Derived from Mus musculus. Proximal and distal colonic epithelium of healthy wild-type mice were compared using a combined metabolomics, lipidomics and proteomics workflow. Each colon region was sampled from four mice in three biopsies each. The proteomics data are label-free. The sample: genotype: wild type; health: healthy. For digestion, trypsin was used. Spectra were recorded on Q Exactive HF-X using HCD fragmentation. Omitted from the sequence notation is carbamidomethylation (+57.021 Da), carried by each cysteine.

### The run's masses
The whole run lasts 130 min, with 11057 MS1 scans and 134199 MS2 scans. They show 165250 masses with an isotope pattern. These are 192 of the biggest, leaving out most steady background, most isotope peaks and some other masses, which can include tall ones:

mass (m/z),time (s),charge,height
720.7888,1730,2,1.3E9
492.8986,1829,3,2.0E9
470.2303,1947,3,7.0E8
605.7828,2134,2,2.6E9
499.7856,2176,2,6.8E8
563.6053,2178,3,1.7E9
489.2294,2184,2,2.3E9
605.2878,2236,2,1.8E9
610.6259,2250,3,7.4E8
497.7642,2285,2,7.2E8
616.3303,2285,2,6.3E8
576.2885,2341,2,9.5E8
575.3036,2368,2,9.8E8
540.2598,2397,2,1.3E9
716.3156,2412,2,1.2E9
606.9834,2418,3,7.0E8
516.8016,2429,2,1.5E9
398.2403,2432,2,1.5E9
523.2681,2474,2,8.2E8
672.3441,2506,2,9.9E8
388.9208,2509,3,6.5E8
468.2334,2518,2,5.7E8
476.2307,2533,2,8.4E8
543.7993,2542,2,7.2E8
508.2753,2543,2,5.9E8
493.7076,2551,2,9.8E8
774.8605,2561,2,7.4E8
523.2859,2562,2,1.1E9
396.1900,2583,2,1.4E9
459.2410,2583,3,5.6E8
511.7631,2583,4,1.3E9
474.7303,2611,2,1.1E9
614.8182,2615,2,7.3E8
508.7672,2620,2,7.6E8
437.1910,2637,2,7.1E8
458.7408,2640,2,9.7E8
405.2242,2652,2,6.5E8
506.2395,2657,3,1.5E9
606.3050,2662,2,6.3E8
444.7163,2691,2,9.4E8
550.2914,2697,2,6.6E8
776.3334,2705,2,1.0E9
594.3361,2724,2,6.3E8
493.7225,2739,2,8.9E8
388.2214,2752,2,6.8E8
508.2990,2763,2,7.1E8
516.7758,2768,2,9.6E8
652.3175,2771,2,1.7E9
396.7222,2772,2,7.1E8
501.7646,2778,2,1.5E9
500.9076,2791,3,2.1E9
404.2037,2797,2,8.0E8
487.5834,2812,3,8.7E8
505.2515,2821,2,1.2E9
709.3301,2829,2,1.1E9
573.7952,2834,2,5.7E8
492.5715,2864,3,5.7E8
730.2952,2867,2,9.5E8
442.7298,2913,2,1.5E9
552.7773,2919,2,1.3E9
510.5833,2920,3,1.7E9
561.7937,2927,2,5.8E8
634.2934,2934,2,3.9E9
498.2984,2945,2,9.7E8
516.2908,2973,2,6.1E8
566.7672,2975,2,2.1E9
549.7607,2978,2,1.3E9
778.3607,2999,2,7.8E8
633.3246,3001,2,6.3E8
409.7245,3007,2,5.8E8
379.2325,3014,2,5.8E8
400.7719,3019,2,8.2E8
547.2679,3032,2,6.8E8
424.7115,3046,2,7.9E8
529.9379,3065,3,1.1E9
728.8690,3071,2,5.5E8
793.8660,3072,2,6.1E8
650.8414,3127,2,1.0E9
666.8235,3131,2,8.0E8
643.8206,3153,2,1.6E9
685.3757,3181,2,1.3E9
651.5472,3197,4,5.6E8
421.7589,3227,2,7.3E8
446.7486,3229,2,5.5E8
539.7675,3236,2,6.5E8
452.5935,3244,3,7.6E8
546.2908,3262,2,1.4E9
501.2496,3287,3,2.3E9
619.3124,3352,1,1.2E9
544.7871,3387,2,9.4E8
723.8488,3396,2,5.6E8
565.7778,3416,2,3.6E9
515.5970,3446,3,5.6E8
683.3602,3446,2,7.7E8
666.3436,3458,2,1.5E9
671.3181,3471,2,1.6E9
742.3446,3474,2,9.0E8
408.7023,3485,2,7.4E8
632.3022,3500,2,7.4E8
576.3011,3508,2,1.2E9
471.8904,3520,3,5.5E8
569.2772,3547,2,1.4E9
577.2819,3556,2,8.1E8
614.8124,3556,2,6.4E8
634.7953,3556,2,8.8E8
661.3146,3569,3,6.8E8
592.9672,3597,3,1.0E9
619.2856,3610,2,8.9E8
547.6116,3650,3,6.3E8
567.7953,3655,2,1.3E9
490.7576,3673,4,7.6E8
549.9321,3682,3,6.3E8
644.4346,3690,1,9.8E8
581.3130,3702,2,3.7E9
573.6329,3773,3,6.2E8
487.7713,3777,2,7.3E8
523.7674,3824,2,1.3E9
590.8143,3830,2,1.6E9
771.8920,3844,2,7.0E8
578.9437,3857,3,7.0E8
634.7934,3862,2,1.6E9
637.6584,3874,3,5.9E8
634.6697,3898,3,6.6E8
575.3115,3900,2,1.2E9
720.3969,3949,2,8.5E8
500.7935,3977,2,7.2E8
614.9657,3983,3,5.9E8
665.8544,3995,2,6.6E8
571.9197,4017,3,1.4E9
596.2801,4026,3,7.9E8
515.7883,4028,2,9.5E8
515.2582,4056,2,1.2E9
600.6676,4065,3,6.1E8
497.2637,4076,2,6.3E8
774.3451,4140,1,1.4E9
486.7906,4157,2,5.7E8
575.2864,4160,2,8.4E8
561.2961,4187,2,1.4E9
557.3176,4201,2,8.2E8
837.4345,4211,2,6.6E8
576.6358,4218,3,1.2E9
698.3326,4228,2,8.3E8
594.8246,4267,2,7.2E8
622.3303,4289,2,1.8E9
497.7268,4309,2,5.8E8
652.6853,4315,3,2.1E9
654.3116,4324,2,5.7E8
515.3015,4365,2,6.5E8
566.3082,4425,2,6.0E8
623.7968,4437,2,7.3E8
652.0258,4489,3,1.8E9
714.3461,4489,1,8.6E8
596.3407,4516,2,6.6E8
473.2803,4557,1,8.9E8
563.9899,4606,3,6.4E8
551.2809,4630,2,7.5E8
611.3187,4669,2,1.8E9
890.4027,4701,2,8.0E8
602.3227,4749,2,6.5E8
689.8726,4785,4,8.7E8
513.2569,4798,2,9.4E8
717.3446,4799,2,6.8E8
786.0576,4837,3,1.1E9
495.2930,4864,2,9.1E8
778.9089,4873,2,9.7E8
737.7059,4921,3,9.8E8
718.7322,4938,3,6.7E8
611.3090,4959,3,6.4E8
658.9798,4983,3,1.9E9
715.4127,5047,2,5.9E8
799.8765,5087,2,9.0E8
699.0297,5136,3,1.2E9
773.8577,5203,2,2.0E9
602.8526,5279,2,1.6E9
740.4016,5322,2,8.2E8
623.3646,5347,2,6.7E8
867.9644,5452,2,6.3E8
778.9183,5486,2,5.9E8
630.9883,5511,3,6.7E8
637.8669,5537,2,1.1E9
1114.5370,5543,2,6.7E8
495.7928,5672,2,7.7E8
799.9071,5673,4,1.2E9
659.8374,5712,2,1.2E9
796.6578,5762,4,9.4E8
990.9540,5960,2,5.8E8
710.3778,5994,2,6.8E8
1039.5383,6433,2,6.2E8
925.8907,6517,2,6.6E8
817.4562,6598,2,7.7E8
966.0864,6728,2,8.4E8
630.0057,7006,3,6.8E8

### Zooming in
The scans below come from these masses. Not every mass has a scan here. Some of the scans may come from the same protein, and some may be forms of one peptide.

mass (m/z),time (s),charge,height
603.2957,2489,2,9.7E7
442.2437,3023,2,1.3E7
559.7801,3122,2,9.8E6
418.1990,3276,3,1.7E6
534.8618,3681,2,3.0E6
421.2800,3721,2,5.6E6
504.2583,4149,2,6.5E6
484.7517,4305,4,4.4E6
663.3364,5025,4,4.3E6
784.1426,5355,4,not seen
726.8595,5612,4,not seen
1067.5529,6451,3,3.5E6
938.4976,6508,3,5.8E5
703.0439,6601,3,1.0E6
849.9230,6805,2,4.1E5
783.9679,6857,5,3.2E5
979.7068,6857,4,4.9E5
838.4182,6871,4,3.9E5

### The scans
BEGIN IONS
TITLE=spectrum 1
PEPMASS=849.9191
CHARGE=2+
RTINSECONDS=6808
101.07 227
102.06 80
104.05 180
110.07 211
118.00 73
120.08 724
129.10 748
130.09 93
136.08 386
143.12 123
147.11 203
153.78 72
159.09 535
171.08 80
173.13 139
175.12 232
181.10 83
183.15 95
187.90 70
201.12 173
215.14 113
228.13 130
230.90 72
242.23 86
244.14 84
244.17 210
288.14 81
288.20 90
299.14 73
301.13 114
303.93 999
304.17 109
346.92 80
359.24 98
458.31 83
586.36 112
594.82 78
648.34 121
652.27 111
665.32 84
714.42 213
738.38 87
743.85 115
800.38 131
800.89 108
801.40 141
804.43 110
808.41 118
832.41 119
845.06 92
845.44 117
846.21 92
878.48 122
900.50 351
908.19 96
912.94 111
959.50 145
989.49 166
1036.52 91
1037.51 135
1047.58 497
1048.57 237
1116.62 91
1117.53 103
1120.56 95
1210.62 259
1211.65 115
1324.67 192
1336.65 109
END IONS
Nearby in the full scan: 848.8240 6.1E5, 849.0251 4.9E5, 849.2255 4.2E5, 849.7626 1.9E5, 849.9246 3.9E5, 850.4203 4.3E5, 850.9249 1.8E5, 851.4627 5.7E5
Proposed sequence: STWNYFWQQVLAR 90%
Peak identities: 101.07 (imm Q); 120.08 (imm F); 136.08 (imm Y); 159.09 (imm W); 171.08 (b2-H2O); 175.12 (y1); 359.24 (y3); 458.31 (y4); 586.36 (y5); 652.27 (b5); 714.42 (y6); 900.50 (y7); 1047.58 (y8); 1210.62 (y9); 1324.67 (y10)

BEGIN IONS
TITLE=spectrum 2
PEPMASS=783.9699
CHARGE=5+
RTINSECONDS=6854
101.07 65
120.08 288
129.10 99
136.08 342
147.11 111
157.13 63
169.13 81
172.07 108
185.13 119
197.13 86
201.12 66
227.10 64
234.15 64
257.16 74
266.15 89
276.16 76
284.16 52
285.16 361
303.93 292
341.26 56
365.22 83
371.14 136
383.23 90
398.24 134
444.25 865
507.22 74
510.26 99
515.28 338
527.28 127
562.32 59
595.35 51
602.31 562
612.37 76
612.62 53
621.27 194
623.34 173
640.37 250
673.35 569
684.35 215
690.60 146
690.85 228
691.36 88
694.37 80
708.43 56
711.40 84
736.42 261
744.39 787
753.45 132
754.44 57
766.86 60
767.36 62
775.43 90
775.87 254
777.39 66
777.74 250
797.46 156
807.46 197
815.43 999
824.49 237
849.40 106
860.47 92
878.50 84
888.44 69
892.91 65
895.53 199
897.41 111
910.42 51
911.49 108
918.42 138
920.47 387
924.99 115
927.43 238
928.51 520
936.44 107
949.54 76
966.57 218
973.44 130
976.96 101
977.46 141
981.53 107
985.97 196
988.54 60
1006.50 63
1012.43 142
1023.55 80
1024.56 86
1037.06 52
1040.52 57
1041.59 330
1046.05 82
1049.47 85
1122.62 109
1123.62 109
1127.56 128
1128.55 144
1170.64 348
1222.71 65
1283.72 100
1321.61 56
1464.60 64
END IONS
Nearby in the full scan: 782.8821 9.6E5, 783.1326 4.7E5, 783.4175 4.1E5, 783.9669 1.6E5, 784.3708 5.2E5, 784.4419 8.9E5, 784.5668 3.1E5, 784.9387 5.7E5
Proposed sequence: DHEKDAFEHIVTQFSSVPVSVVSDSYDIYNACEK 90%
Peak identities: 101.07 (imm Q); 120.08 (imm F); 129.10 (y1-H2O); 136.08 (imm Y); 147.11 (y1); 276.16 (y2); 507.22 (y4); 621.27 (y5); 766.86 (b13-H2O^2+); 767.36 (b13-NH3^2+); 775.87 (b13^2+); 849.40 (b14^2+); 892.91 (b15^2+); 897.41 (y7); 927.43 (b16-H2O^2+); 936.44 (b16^2+); 973.44 (y17^2+); 976.96 (b17-H2O^2+); 977.46 (b17-NH3^2+); 985.97 (b17^2+); 1012.43 (y8); 1127.56 (b20^2+); 1321.61 (b11); 1464.60 (y12)
Probably co-isolated: GNLLELLAAASAPAEK/2 at m/z 784.44, with 172.07 (b2); 285.16 (b3); 398.24 (b4); 444.25 (y4); 515.28 (y5); 527.28 (b5); 602.31 (y6); 640.37 (b6); 673.35 (y7); 744.39 (y8); 753.45 (b7); 815.43 (y9); 895.53 (b9); 928.51 (y10); 966.57 (b10); 1041.59 (y11); 1170.64 (y12); 1283.72 (y13)

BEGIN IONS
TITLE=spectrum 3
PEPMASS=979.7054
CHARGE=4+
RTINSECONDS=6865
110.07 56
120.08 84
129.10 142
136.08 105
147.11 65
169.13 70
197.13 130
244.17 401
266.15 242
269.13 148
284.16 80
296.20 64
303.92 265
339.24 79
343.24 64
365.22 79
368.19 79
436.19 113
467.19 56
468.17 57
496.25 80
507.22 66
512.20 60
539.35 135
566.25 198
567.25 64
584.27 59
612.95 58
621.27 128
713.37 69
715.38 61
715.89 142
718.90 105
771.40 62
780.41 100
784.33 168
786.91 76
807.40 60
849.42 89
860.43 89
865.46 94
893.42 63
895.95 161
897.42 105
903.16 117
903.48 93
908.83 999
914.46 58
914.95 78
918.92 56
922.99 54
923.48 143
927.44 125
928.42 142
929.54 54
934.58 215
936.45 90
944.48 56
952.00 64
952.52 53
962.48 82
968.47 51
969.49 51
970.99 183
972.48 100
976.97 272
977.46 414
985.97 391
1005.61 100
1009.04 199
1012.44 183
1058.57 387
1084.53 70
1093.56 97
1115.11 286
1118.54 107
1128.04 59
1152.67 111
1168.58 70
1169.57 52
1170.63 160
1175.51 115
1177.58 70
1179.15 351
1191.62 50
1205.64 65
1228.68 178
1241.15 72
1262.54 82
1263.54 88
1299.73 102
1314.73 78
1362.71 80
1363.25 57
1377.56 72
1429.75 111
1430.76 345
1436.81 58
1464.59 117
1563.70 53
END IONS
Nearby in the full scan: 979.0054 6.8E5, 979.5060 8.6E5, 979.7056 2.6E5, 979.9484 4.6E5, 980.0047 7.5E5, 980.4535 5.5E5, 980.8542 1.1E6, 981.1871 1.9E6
The same neutral mass as scan 2, in a different charge state and at about the same time. The peaks in common include scan 2's b16^2+, b17^2+, y1, y4, y5, y7, y8 and y12.
Proposed sequence: DHEKDAFEHIVTQFSSVPVSVVSDSYDIYNACEK 90%
Peak identities: 110.07 (imm H); 120.08 (imm F); 129.10 (y1-H2O); 136.08 (imm Y); 147.11 (y1); 266.15 (internal-SVP-H2O); 284.16 (internal-SVP); 296.20 (internal-VPV); 436.19 (y3); 507.22 (y4); 621.27 (y5); 784.33 (y6); 897.42 (y7); 927.44 (b16-H2O^2+); 936.45 (b16^2+); 976.97 (b17-H2O^2+); 977.46 (b17-NH3^2+); 985.97 (b17^2+); 1012.44 (y8); 1118.54 (b20-H2O^2+); 1168.58 (b21-NH3^2+); 1175.51 (y9); 1262.54 (y10); 1263.54 (y10 iso1); 1377.56 (y11); 1464.59 (y12)

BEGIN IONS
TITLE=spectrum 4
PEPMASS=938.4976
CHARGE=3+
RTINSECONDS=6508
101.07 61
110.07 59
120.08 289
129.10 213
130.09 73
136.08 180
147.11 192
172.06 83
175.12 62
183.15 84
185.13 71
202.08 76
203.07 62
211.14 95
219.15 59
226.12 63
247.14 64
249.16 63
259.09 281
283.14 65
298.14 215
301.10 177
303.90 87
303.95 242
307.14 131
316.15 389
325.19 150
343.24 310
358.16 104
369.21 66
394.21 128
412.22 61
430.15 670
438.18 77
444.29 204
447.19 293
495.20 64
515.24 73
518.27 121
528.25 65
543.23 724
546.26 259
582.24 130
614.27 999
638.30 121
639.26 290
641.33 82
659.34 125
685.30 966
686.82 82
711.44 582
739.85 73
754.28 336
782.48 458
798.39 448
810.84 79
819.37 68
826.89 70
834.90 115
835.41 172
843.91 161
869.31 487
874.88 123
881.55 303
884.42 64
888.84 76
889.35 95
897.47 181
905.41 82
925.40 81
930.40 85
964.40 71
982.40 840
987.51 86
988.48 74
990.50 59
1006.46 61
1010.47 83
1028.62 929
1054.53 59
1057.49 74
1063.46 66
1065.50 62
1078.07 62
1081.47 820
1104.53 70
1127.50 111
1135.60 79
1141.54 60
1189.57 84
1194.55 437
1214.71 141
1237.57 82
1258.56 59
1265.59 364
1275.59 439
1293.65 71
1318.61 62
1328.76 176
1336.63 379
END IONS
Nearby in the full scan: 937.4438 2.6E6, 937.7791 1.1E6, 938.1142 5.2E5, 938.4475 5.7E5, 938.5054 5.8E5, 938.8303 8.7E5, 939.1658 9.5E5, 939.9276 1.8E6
Proposed sequence: DSLMVLSDKN[+0.9840]GNPLNSVFVAPAVTPVK 90%
Peak identities: 120.08 (imm F); 129.10 (y1-H2O); 130.09 (y1-NH3); 147.11 (y1); 203.07 (b2); 298.14 (b3-H2O); 316.15 (b3); 325.19 (internal-NPL); 343.24 (y3); 369.21 (internal-PAVT); 412.22 (internal-PLNS); 444.29 (y4); 447.19 (b4); 518.27 (a5); 528.25 (b5-H2O); 546.26 (b5); 638.30 (b12^2+); 641.33 (b6-H2O); 659.34 (b6); 686.82 (b13^2+); 711.44 (y7); 782.48 (y8); 834.90 (b16-H2O^2+); 835.41 (b16-NH3^2+); 843.91 (b16^2+); 881.55 (y9); 884.42 (b17-H2O^2+); 1028.62 (y10); 1078.07 (y21^2+); 1104.53 (b10); 1214.71 (y12); 1258.56 (b12-NH3); 1275.59 (b12); 1328.76 (y13)

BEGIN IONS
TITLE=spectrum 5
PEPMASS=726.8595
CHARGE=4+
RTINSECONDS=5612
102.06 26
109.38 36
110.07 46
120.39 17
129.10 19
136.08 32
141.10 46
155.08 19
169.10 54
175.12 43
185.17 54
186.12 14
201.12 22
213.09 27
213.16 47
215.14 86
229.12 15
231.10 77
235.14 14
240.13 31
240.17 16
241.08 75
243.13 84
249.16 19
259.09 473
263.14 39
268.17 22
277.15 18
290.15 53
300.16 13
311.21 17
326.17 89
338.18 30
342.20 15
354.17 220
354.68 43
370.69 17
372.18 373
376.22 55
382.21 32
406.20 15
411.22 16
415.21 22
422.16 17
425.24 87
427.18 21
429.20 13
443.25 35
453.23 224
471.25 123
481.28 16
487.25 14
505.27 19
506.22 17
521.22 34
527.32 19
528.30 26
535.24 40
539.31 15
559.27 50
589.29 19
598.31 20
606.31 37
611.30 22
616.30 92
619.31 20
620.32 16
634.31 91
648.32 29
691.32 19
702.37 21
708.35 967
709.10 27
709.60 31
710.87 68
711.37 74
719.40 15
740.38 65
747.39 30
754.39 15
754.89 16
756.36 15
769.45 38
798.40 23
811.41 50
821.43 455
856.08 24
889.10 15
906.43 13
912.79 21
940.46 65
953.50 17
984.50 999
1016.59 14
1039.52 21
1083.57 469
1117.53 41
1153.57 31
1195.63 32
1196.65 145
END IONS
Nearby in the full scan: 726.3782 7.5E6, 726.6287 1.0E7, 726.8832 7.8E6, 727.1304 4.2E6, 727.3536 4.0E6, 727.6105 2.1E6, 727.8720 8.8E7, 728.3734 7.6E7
Proposed sequence: APAVGQFWHVTDLHLDPTYHITDDR 90%
Peak identities: 110.07 (imm H); 136.08 (imm Y); 141.10 (a2); 169.10 (b2); 175.12 (y1); 240.13 (b3); 268.17 (internal-PAV); 290.15 (y2); 326.17 (internal-LDP); 338.18 (internal-HVT); 506.22 (y4); 559.27 (y9^2+); 589.29 (b11-NH3^2+); 619.31 (y5); 709.10 (y24^4+); 756.36 (y6); 798.40 (y13^2+); 856.08 (y21^3+); 889.10 (y22^3+); 906.43 (y15^2+); 912.79 (y23^3+); 984.50 (b18-H2O^2+); 1117.53 (y9)

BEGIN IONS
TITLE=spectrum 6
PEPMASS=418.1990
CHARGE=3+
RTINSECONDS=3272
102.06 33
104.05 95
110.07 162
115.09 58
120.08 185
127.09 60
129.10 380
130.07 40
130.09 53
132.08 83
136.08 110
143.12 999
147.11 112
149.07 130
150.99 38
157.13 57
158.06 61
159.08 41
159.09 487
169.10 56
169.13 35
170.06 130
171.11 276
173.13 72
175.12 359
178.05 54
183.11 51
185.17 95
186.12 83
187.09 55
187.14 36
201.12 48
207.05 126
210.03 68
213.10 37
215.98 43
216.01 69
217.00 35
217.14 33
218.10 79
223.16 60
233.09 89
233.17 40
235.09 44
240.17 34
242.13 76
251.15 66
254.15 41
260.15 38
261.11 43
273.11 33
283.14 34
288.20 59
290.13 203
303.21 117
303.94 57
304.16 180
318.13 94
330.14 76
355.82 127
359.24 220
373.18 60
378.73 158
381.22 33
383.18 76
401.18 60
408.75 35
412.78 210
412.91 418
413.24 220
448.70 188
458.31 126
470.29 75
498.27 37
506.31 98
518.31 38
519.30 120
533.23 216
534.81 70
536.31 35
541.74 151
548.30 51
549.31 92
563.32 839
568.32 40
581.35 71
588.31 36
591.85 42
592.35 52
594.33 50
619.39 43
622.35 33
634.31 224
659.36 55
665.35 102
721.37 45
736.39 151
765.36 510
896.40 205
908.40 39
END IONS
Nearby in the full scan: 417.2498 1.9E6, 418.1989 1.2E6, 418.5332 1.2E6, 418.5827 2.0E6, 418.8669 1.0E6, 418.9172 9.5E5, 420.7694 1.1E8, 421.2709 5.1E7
Proposed sequence: AVWMMDSEKR 99%
Peak identities: 102.06 (imm E); 104.05 (imm M); 143.12 (a2); 159.09 (imm W); 171.11 (b2); 175.12 (y1); 260.15 (y4^2+); 303.21 (y2); 383.18 (y6^2+); 448.70 (y7^2+); 533.23 (y8-NH3^2+); 541.74 (y8^2+); 634.31 (y5); 765.36 (y6); 896.40 (y7)

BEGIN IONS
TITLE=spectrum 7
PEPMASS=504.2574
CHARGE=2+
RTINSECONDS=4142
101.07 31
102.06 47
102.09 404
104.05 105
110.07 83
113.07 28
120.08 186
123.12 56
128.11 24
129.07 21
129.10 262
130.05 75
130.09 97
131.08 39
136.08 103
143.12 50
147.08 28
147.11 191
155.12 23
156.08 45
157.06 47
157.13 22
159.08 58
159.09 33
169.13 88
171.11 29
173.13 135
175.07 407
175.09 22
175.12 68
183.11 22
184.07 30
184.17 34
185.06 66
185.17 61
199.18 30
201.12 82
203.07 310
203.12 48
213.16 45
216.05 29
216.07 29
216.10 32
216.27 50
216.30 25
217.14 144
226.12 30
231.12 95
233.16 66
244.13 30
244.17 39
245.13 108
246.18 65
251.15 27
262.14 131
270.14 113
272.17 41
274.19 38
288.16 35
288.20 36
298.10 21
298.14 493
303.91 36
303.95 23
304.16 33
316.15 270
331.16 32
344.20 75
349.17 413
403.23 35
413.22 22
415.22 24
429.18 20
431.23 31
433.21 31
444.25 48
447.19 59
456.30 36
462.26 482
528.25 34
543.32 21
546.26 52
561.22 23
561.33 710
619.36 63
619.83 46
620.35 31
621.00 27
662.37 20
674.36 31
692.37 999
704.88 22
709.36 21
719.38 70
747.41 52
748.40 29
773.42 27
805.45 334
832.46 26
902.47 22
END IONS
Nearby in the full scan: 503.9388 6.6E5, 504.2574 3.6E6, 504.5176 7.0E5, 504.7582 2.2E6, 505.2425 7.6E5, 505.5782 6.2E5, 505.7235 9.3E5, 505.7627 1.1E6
Against scan 4, this peptide measures about 1805.97 Da lighter. The peaks in common include that scan's b2, b3, b4, b5 and y1.
Proposed sequence: DSLMVLSDK 99%
Peak identities: 104.05 (imm M); 129.10 (y1-H2O); 130.09 (y1-NH3); 147.11 (y1); 173.13 (internal-SL-CO); 175.07 (a2); 183.11 (internal-SL-H2O); 185.06 (b2-H2O); 185.17 (internal-VL-CO); 201.12 (internal-SL); 203.07 (b2); 203.12 (internal-MV-CO); 213.16 (internal-VL); 217.14 (internal-LM-CO); 231.12 (internal-MV); 244.13 (y2-H2O); 245.13 (internal-LM); 262.14 (y2); 288.16 (a3); 298.14 (b3-H2O); 316.15 (b3); 331.16 (y3-H2O); 344.20 (internal-LMV); 349.17 (y3); 403.23 (y7^2+); 415.22 (internal-VLSD); 429.18 (b4-H2O); 431.23 (internal-SLMV); 444.25 (y4-H2O); 447.19 (b4); 462.26 (y4); 528.25 (b5-H2O); 543.32 (y5-H2O); 546.26 (b5); 561.33 (y5); 674.36 (y6-H2O); 692.37 (y6); 805.45 (y7)

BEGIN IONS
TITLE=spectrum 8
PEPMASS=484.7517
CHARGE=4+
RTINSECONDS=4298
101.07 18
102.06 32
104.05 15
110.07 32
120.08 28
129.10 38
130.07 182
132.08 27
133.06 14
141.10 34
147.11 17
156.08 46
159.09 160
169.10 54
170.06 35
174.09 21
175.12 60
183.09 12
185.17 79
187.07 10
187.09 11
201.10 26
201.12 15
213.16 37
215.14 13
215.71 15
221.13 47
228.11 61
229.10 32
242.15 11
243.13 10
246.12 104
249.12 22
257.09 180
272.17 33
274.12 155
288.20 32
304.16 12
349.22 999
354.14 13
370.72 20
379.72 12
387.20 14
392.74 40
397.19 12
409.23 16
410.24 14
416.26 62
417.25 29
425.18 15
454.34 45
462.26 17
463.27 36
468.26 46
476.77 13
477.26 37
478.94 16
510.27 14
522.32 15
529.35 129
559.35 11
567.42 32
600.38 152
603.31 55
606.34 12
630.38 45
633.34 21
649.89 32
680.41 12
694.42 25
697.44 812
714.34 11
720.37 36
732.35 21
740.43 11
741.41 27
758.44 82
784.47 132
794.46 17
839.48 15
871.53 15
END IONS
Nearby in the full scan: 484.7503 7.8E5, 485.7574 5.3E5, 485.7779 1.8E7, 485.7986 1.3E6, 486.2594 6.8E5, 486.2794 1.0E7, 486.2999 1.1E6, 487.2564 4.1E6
Proposed sequence: MERPYTFKDFVLHPR 90%
Peak identities: 102.06 (imm E); 104.05 (imm M); 110.07 (imm H); 120.08 (imm F); 175.12 (y1); 272.17 (y2); 409.23 (y3); 522.32 (y4)

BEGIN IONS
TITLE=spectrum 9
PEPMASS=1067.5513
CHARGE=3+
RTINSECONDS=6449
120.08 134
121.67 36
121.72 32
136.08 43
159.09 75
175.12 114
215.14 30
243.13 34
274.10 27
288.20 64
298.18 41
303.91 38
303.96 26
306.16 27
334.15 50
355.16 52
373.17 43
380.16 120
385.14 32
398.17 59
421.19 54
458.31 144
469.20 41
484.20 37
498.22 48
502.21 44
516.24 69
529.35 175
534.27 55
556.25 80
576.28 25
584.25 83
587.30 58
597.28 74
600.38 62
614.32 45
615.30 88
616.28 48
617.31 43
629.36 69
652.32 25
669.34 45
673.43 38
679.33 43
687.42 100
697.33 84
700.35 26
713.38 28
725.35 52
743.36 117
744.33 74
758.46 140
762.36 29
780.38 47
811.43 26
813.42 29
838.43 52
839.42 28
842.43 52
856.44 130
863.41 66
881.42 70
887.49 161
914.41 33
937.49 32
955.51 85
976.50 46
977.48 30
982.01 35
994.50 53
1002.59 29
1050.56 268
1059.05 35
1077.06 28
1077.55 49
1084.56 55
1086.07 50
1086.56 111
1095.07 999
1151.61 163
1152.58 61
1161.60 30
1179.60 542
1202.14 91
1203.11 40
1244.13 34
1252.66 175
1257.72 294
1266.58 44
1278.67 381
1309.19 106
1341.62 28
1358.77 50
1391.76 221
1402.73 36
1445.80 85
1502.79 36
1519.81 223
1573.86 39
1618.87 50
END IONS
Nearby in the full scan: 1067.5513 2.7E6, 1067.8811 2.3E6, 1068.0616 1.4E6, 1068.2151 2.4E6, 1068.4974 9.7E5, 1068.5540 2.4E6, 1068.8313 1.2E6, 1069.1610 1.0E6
Proposed sequence: no confident match

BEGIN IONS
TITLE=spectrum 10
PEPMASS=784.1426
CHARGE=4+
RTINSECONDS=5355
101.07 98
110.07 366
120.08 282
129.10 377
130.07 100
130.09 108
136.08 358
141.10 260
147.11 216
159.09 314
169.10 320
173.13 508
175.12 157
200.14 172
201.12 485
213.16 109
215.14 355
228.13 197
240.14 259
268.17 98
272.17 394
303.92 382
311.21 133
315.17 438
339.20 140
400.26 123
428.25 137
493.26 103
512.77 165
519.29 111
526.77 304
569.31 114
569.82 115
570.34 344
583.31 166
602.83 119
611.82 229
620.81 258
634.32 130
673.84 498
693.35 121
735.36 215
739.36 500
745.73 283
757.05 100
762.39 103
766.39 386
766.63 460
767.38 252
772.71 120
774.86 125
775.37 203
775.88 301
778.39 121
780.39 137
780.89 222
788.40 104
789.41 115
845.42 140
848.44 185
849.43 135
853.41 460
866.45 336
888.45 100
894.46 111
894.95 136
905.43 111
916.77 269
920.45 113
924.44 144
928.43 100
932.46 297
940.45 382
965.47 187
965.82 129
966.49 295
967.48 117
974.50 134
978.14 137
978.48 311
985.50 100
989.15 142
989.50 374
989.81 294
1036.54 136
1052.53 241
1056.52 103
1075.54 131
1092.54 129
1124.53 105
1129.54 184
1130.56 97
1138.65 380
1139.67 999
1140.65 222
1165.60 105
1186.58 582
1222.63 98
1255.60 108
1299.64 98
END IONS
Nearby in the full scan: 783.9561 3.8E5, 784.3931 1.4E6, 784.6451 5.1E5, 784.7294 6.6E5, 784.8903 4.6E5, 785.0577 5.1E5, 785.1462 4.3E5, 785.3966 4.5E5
Against scan 5, this peptide measures about 229.13 Da heavier. The peaks in common include that scan's b2 and b3. Shifted by that mass, divided by the ion's charge: scan 5's y2 to 519.29 (y4 here), y4 to 735.36 (y6 here), y5 to 848.44 (y7 here), y6 to 985.50 (y8 here), y9^2+ to 673.84 (y11^2+ here).
Proposed sequence: APAVGQFWHVTDLHLDPTYHITDDRTK 90%
Peak identities: 101.07 (imm Q); 110.07 (imm H); 120.08 (imm F); 129.10 (y1-H2O); 130.09 (y1-NH3); 136.08 (imm Y); 141.10 (a2); 147.11 (y1); 159.09 (imm W); 169.10 (b2); 228.13 (internal-AVG); 240.14 (b3); 268.17 (internal-PAV); 311.21 (a4); 339.20 (b4); 493.26 (y8^2+); 519.29 (y4); 634.32 (y5); 673.84 (y11^2+); 735.36 (y6); 766.39 (y26^4+); 766.63 (y26^4+ iso1); 780.39 (b14^2+); 780.89 (b14^2+ iso1); 848.44 (y7); 894.46 (b16^2+); 932.46 (y23^3+); 965.47 (y24^3+); 967.48 (y8-H2O); 985.50 (y8); 989.15 (y25^3+); 1075.54 (b10-H2O); 1130.56 (y9-H2O); 1299.64 (b23-NH3^2+)

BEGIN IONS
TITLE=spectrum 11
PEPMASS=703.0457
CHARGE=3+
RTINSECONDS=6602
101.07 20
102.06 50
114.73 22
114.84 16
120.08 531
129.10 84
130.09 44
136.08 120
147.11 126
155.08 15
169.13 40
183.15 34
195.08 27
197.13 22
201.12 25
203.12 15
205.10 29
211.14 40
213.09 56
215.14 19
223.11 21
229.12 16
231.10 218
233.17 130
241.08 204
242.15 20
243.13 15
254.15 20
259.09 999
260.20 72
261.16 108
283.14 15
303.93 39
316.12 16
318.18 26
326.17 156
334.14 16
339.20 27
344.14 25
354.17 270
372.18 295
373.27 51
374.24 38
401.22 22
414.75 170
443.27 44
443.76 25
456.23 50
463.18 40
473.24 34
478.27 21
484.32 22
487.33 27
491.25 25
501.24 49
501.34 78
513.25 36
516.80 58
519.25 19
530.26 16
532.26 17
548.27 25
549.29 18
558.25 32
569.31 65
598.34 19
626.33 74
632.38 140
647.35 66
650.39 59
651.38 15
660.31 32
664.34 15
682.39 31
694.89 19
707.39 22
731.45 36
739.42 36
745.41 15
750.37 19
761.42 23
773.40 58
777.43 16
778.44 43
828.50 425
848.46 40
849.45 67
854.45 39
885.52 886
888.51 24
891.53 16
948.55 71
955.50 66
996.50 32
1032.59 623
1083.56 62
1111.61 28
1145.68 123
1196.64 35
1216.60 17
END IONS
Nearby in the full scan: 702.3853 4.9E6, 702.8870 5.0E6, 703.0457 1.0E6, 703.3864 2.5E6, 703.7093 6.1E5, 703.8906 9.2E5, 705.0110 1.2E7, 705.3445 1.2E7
Proposed sequence: VKYEETVFYGLQYILNK 99%
Peak identities: 101.07 (imm Q); 102.06 (imm E); 120.08 (imm F); 129.10 (y1-H2O); 130.09 (y1-NH3); 136.08 (imm Y); 147.11 (y1); 211.14 (b2-NH3); 261.16 (y2); 374.24 (y3); 487.33 (y4); 650.39 (y5); 750.37 (b6); 761.42 (y6-NH3); 778.44 (y6); 849.45 (b7); 891.53 (y7); 948.55 (y8); 996.50 (b8); 1111.61 (y9); 1216.60 (b10)
Probably co-isolated: EEIFGPVMQILK/2 at m/z 702.38, with 259.09 (b2); 260.20 (y2); 372.18 (b3); 501.34 (y4); 519.25 (b4); 632.38 (y5); 731.45 (y6); 828.50 (y7); 885.52 (y8); 1032.59 (y9); 1145.68 (y10)

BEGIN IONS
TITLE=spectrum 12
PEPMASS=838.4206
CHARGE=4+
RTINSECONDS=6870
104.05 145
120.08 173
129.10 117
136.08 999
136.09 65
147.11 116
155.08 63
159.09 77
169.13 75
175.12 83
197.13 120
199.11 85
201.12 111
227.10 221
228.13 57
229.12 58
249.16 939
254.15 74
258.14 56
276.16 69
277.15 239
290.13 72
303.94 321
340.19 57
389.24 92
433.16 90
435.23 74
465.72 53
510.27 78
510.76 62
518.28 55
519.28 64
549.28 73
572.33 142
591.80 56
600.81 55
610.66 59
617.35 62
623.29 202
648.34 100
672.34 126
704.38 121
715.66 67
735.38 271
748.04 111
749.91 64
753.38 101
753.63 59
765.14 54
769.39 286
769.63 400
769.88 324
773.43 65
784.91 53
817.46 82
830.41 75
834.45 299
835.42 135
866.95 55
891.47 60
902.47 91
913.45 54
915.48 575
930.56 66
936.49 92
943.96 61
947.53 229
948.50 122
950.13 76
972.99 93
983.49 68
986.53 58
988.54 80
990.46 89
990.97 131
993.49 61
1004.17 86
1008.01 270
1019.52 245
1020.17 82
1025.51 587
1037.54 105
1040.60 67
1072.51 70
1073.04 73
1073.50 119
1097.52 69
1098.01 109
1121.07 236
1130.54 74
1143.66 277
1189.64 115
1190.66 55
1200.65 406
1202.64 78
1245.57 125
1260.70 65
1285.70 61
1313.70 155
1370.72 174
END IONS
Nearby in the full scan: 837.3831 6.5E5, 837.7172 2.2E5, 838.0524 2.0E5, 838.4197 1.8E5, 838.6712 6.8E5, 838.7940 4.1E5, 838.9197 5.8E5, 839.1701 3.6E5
Proposed sequence: YLPELM[+15.9949]AEKDSLDPSFTHAMQLLSVEIEK 99%
Peak identities: 104.05 (imm M); 120.08 (imm F); 129.10 (y1-H2O); 136.08 (imm Y); 147.11 (y1); 249.16 (a2); 258.14 (y2-H2O); 276.16 (y2); 277.15 (b2); 340.19 (internal-LPE); 389.24 (y3); 518.28 (y4); 610.66 (y16^3+); 617.35 (y5); 704.38 (y6); 749.91 (y13^2+); 769.39 (y27^4+); 769.63 (y27^4+ iso1); 769.88 (y27^4+ iso2); 817.46 (y7); 866.95 (y15^2+); 915.48 (y16^2+); 930.56 (y8); 950.13 (y25^3+); 972.99 (y17^2+); 1025.51 (y27^3+); 1040.60 (y9-H2O); 1072.51 (b19-H2O^2+); 1073.04 (y19^2+); 1130.54 (y20^2+); 1189.64 (y10); 1260.70 (y11)
Probably co-isolated: FRENLIYTYIGPVLVSVNPYR/3 at m/z 838.46, with 175.12 (y1); 549.28 (y4); 648.34 (y5); 735.38 (y6); 773.43 (b6); 834.45 (y7); 936.49 (b7); 947.53 (y8); 1037.54 (b8); 1143.66 (y10); 1370.72 (b11)

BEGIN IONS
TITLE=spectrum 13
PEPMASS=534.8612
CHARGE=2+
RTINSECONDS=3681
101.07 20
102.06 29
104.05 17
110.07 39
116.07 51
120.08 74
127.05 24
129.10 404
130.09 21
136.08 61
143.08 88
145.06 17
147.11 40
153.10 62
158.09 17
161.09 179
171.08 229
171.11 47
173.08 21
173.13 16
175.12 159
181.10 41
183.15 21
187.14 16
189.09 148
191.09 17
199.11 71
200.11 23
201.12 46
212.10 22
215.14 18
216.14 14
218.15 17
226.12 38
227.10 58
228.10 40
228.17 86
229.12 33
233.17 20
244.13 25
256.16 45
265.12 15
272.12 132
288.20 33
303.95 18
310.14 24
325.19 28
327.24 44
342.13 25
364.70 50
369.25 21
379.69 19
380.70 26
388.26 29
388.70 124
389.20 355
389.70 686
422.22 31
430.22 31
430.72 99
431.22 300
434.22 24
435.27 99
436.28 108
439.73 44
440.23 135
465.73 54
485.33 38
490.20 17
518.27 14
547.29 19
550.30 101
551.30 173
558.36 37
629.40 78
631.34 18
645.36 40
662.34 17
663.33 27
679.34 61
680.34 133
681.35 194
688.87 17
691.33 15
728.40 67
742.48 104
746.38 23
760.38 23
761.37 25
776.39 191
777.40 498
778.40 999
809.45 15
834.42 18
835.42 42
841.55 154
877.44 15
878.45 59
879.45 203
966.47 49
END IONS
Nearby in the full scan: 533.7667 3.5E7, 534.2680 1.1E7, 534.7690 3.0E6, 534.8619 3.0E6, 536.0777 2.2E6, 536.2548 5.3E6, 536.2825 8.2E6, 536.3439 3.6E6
Proposed sequence: VKVIAGIGLAK 90%
Peak identities: 129.10 (y1-H2O); 130.09 (y1-NH3); 147.11 (y1); 201.12 (y2-NH3); 218.15 (y2); 228.17 (b2); 327.24 (b3); 388.26 (y4); 485.33 (y10^2+); 558.36 (y6); 629.40 (y7); 742.48 (y8); 841.55 (y9)
Probably co-isolated: TSTPEDFIR/2 at m/z 533.26, with 175.12 (y1); 189.09 (b2); 288.20 (y2); 435.27 (y3); 550.30 (y4); 679.34 (y5); 776.39 (y6)

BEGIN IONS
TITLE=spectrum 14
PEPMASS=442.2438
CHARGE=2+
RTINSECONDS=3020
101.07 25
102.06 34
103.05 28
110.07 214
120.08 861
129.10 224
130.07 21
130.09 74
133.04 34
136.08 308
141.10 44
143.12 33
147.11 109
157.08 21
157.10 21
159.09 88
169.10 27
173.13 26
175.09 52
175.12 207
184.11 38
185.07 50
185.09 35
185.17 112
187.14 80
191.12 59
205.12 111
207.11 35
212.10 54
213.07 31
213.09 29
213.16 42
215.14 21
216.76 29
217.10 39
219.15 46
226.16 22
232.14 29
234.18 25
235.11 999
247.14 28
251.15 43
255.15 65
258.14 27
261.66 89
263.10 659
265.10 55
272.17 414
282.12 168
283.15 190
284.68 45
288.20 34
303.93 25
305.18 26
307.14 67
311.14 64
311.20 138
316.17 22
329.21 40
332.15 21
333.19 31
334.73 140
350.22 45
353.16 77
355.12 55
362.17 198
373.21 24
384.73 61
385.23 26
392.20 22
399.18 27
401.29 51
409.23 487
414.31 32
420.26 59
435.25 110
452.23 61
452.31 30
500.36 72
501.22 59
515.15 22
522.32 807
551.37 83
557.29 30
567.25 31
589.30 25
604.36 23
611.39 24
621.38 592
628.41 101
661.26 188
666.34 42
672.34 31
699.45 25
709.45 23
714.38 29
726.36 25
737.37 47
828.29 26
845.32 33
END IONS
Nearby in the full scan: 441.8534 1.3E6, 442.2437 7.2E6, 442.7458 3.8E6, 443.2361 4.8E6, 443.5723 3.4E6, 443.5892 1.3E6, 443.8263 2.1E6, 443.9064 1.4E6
Relative to scan 8, the neutral mass is about 1052.50 Da lighter. Shared peaks include scan 8's y1, y2, y3 and y4.
Proposed sequence: DFVLHPR 99%
Peak identities: 110.07 (imm H); 120.08 (imm F); 175.12 (y1); 185.17 (internal-VL-CO); 213.16 (internal-VL); 219.15 (internal-FV-CO); 235.11 (a2); 247.14 (internal-FV); 251.15 (internal-LH); 255.15 (y2-NH3); 261.66 (y4^2+); 263.10 (b2); 272.17 (y2); 311.20 (y5^2+); 350.22 (internal-VLH); 362.17 (b3); 384.73 (y6^2+); 392.20 (y3-NH3); 409.23 (y3); 522.32 (y4); 604.36 (y5-NH3); 621.38 (y5)

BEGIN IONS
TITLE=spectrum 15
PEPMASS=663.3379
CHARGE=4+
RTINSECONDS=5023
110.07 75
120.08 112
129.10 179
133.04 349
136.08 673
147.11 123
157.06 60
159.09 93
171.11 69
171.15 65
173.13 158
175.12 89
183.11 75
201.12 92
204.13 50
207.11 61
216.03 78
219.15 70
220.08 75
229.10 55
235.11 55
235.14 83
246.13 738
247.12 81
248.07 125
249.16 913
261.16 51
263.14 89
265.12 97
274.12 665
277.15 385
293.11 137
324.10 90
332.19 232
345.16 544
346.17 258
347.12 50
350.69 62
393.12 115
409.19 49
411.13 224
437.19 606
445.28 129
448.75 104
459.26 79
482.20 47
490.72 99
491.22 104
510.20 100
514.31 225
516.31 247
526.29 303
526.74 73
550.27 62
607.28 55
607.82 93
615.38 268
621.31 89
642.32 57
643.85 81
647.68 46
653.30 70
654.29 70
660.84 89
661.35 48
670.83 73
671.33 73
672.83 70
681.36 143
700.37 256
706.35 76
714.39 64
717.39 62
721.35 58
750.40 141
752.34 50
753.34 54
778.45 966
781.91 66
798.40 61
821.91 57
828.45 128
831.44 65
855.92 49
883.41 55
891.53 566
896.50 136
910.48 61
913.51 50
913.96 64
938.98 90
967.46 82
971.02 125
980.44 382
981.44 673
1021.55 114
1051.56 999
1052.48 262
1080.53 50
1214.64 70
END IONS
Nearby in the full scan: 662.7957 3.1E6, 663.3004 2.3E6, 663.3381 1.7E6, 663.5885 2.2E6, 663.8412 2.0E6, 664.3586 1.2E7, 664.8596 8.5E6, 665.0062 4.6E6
Proposed sequence: CSYVVTN[+0.9840]GLGVNVFKDPVADPNKR 98%
Peak identities: 120.08 (imm F); 133.04 (a1); 136.08 (imm Y); 175.12 (y1); 220.08 (a2); 248.07 (b2); 350.69 (y6^2+); 393.12 (b3-H2O); 411.13 (b3); 448.75 (y8^2+); 482.20 (a4); 510.20 (b4); 514.31 (y4); 643.85 (y11^2+); 647.68 (y18^3+); 681.36 (y19^3+); 700.37 (y6); 714.39 (y20^3+); 750.40 (y13^2+); 828.45 (y15^2+); 896.50 (y8); 913.51 (y17^2+); 971.02 (y18^2+); 1021.55 (y19^2+); 1052.48 (b10)

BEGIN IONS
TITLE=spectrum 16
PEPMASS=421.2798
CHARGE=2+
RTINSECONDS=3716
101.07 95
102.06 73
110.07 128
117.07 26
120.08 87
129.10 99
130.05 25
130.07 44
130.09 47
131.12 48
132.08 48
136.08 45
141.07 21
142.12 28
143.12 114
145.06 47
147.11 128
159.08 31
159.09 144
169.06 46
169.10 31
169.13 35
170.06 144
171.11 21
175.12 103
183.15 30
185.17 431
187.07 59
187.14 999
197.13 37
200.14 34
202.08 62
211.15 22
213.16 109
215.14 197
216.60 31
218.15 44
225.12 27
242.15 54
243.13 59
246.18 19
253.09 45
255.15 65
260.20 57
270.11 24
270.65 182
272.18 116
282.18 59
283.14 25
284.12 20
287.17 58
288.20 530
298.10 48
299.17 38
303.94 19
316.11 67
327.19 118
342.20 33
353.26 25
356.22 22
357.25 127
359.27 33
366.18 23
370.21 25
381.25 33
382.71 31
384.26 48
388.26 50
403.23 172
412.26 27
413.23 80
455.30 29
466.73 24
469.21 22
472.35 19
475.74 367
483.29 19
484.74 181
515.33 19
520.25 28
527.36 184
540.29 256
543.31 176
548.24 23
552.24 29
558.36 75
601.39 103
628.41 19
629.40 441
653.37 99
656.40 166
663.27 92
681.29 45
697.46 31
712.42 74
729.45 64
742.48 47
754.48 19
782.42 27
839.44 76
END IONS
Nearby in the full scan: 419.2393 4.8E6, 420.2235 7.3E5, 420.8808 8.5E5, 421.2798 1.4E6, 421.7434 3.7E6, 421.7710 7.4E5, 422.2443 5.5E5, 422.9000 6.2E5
Relative to scan 13, the neutral mass is about 227.16 Da lighter. Shared peaks include that scan's y1, y2, y4, y6, y7 and y8.
Proposed sequence: VIAGIGLAK 99%
Peak identities: 129.10 (y1-H2O); 130.09 (y1-NH3); 147.11 (y1); 185.17 (a2); 213.16 (b2); 218.15 (y2); 388.26 (y4); 558.36 (y6); 629.40 (y7); 742.48 (y8)

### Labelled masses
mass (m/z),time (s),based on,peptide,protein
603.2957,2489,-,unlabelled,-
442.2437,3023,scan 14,DFVLHPR,Nedd4
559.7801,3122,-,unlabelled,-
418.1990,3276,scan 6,AVWMMDSEKR,Nedd4
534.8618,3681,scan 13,VKVIAGIGLAK,Nedd4
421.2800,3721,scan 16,VIAGIGLAK,Nedd4
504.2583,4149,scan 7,DSLMVLSDK,Smpdl3a
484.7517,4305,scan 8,MERPYTFKDFVLHPR,Nedd4
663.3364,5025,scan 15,CSYVVTN[+0.9840]GLGVNVFKDPVADPNKR,Nampt
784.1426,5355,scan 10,APAVGQFWHVTDLHLDPTYHITDDRTK,Smpdl3a
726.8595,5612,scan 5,APAVGQFWHVTDLHLDPTYHITDDR,Smpdl3a
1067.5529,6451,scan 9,unlabelled,-
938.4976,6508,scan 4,DSLMVLSDKN[+0.9840]GNPLNSVFVAPAVTPVK,Smpdl3a
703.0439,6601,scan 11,VKYEETVFYGLQYILNK,Nampt
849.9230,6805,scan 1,STWNYFWQQVLAR,a variant or close relative of Tmt1a
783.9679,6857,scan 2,DHEKDAFEHIVTQFSSVPVSVVSDSYDIYNACEK,Nampt
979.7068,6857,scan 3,DHEKDAFEHIVTQFSSVPVSVVSDSYDIYNACEK,Nampt
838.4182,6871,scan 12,YLPELM[+15.9949]AEKDSLDPSFTHAMQLLSVEIEK,Khdrbs1

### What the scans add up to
- Scans 2, 3, 11 and 15: 3 peptides of Nicotinamide phosphoribosyltransferase (Nampt, Q99KQ4). These scans cover residues 52-68, 256-289 and 401-424 of its 491 residues.
- Scans 4, 5, 7 and 10: 4 peptides of Cyclic GMP-AMP phosphodiesterase SMPDL3A (Smpdl3a, P70158). These scans cover residues 31-57 and 294-320 of its 445 residues.
- Scans 6, 8, 13, 14 and 16: 5 peptides of E3 ubiquitin-protein ligase NEDD4 (Nedd4, P46935). These scans cover residues 82-92, 179-193 and 798-807 of its 887 residues.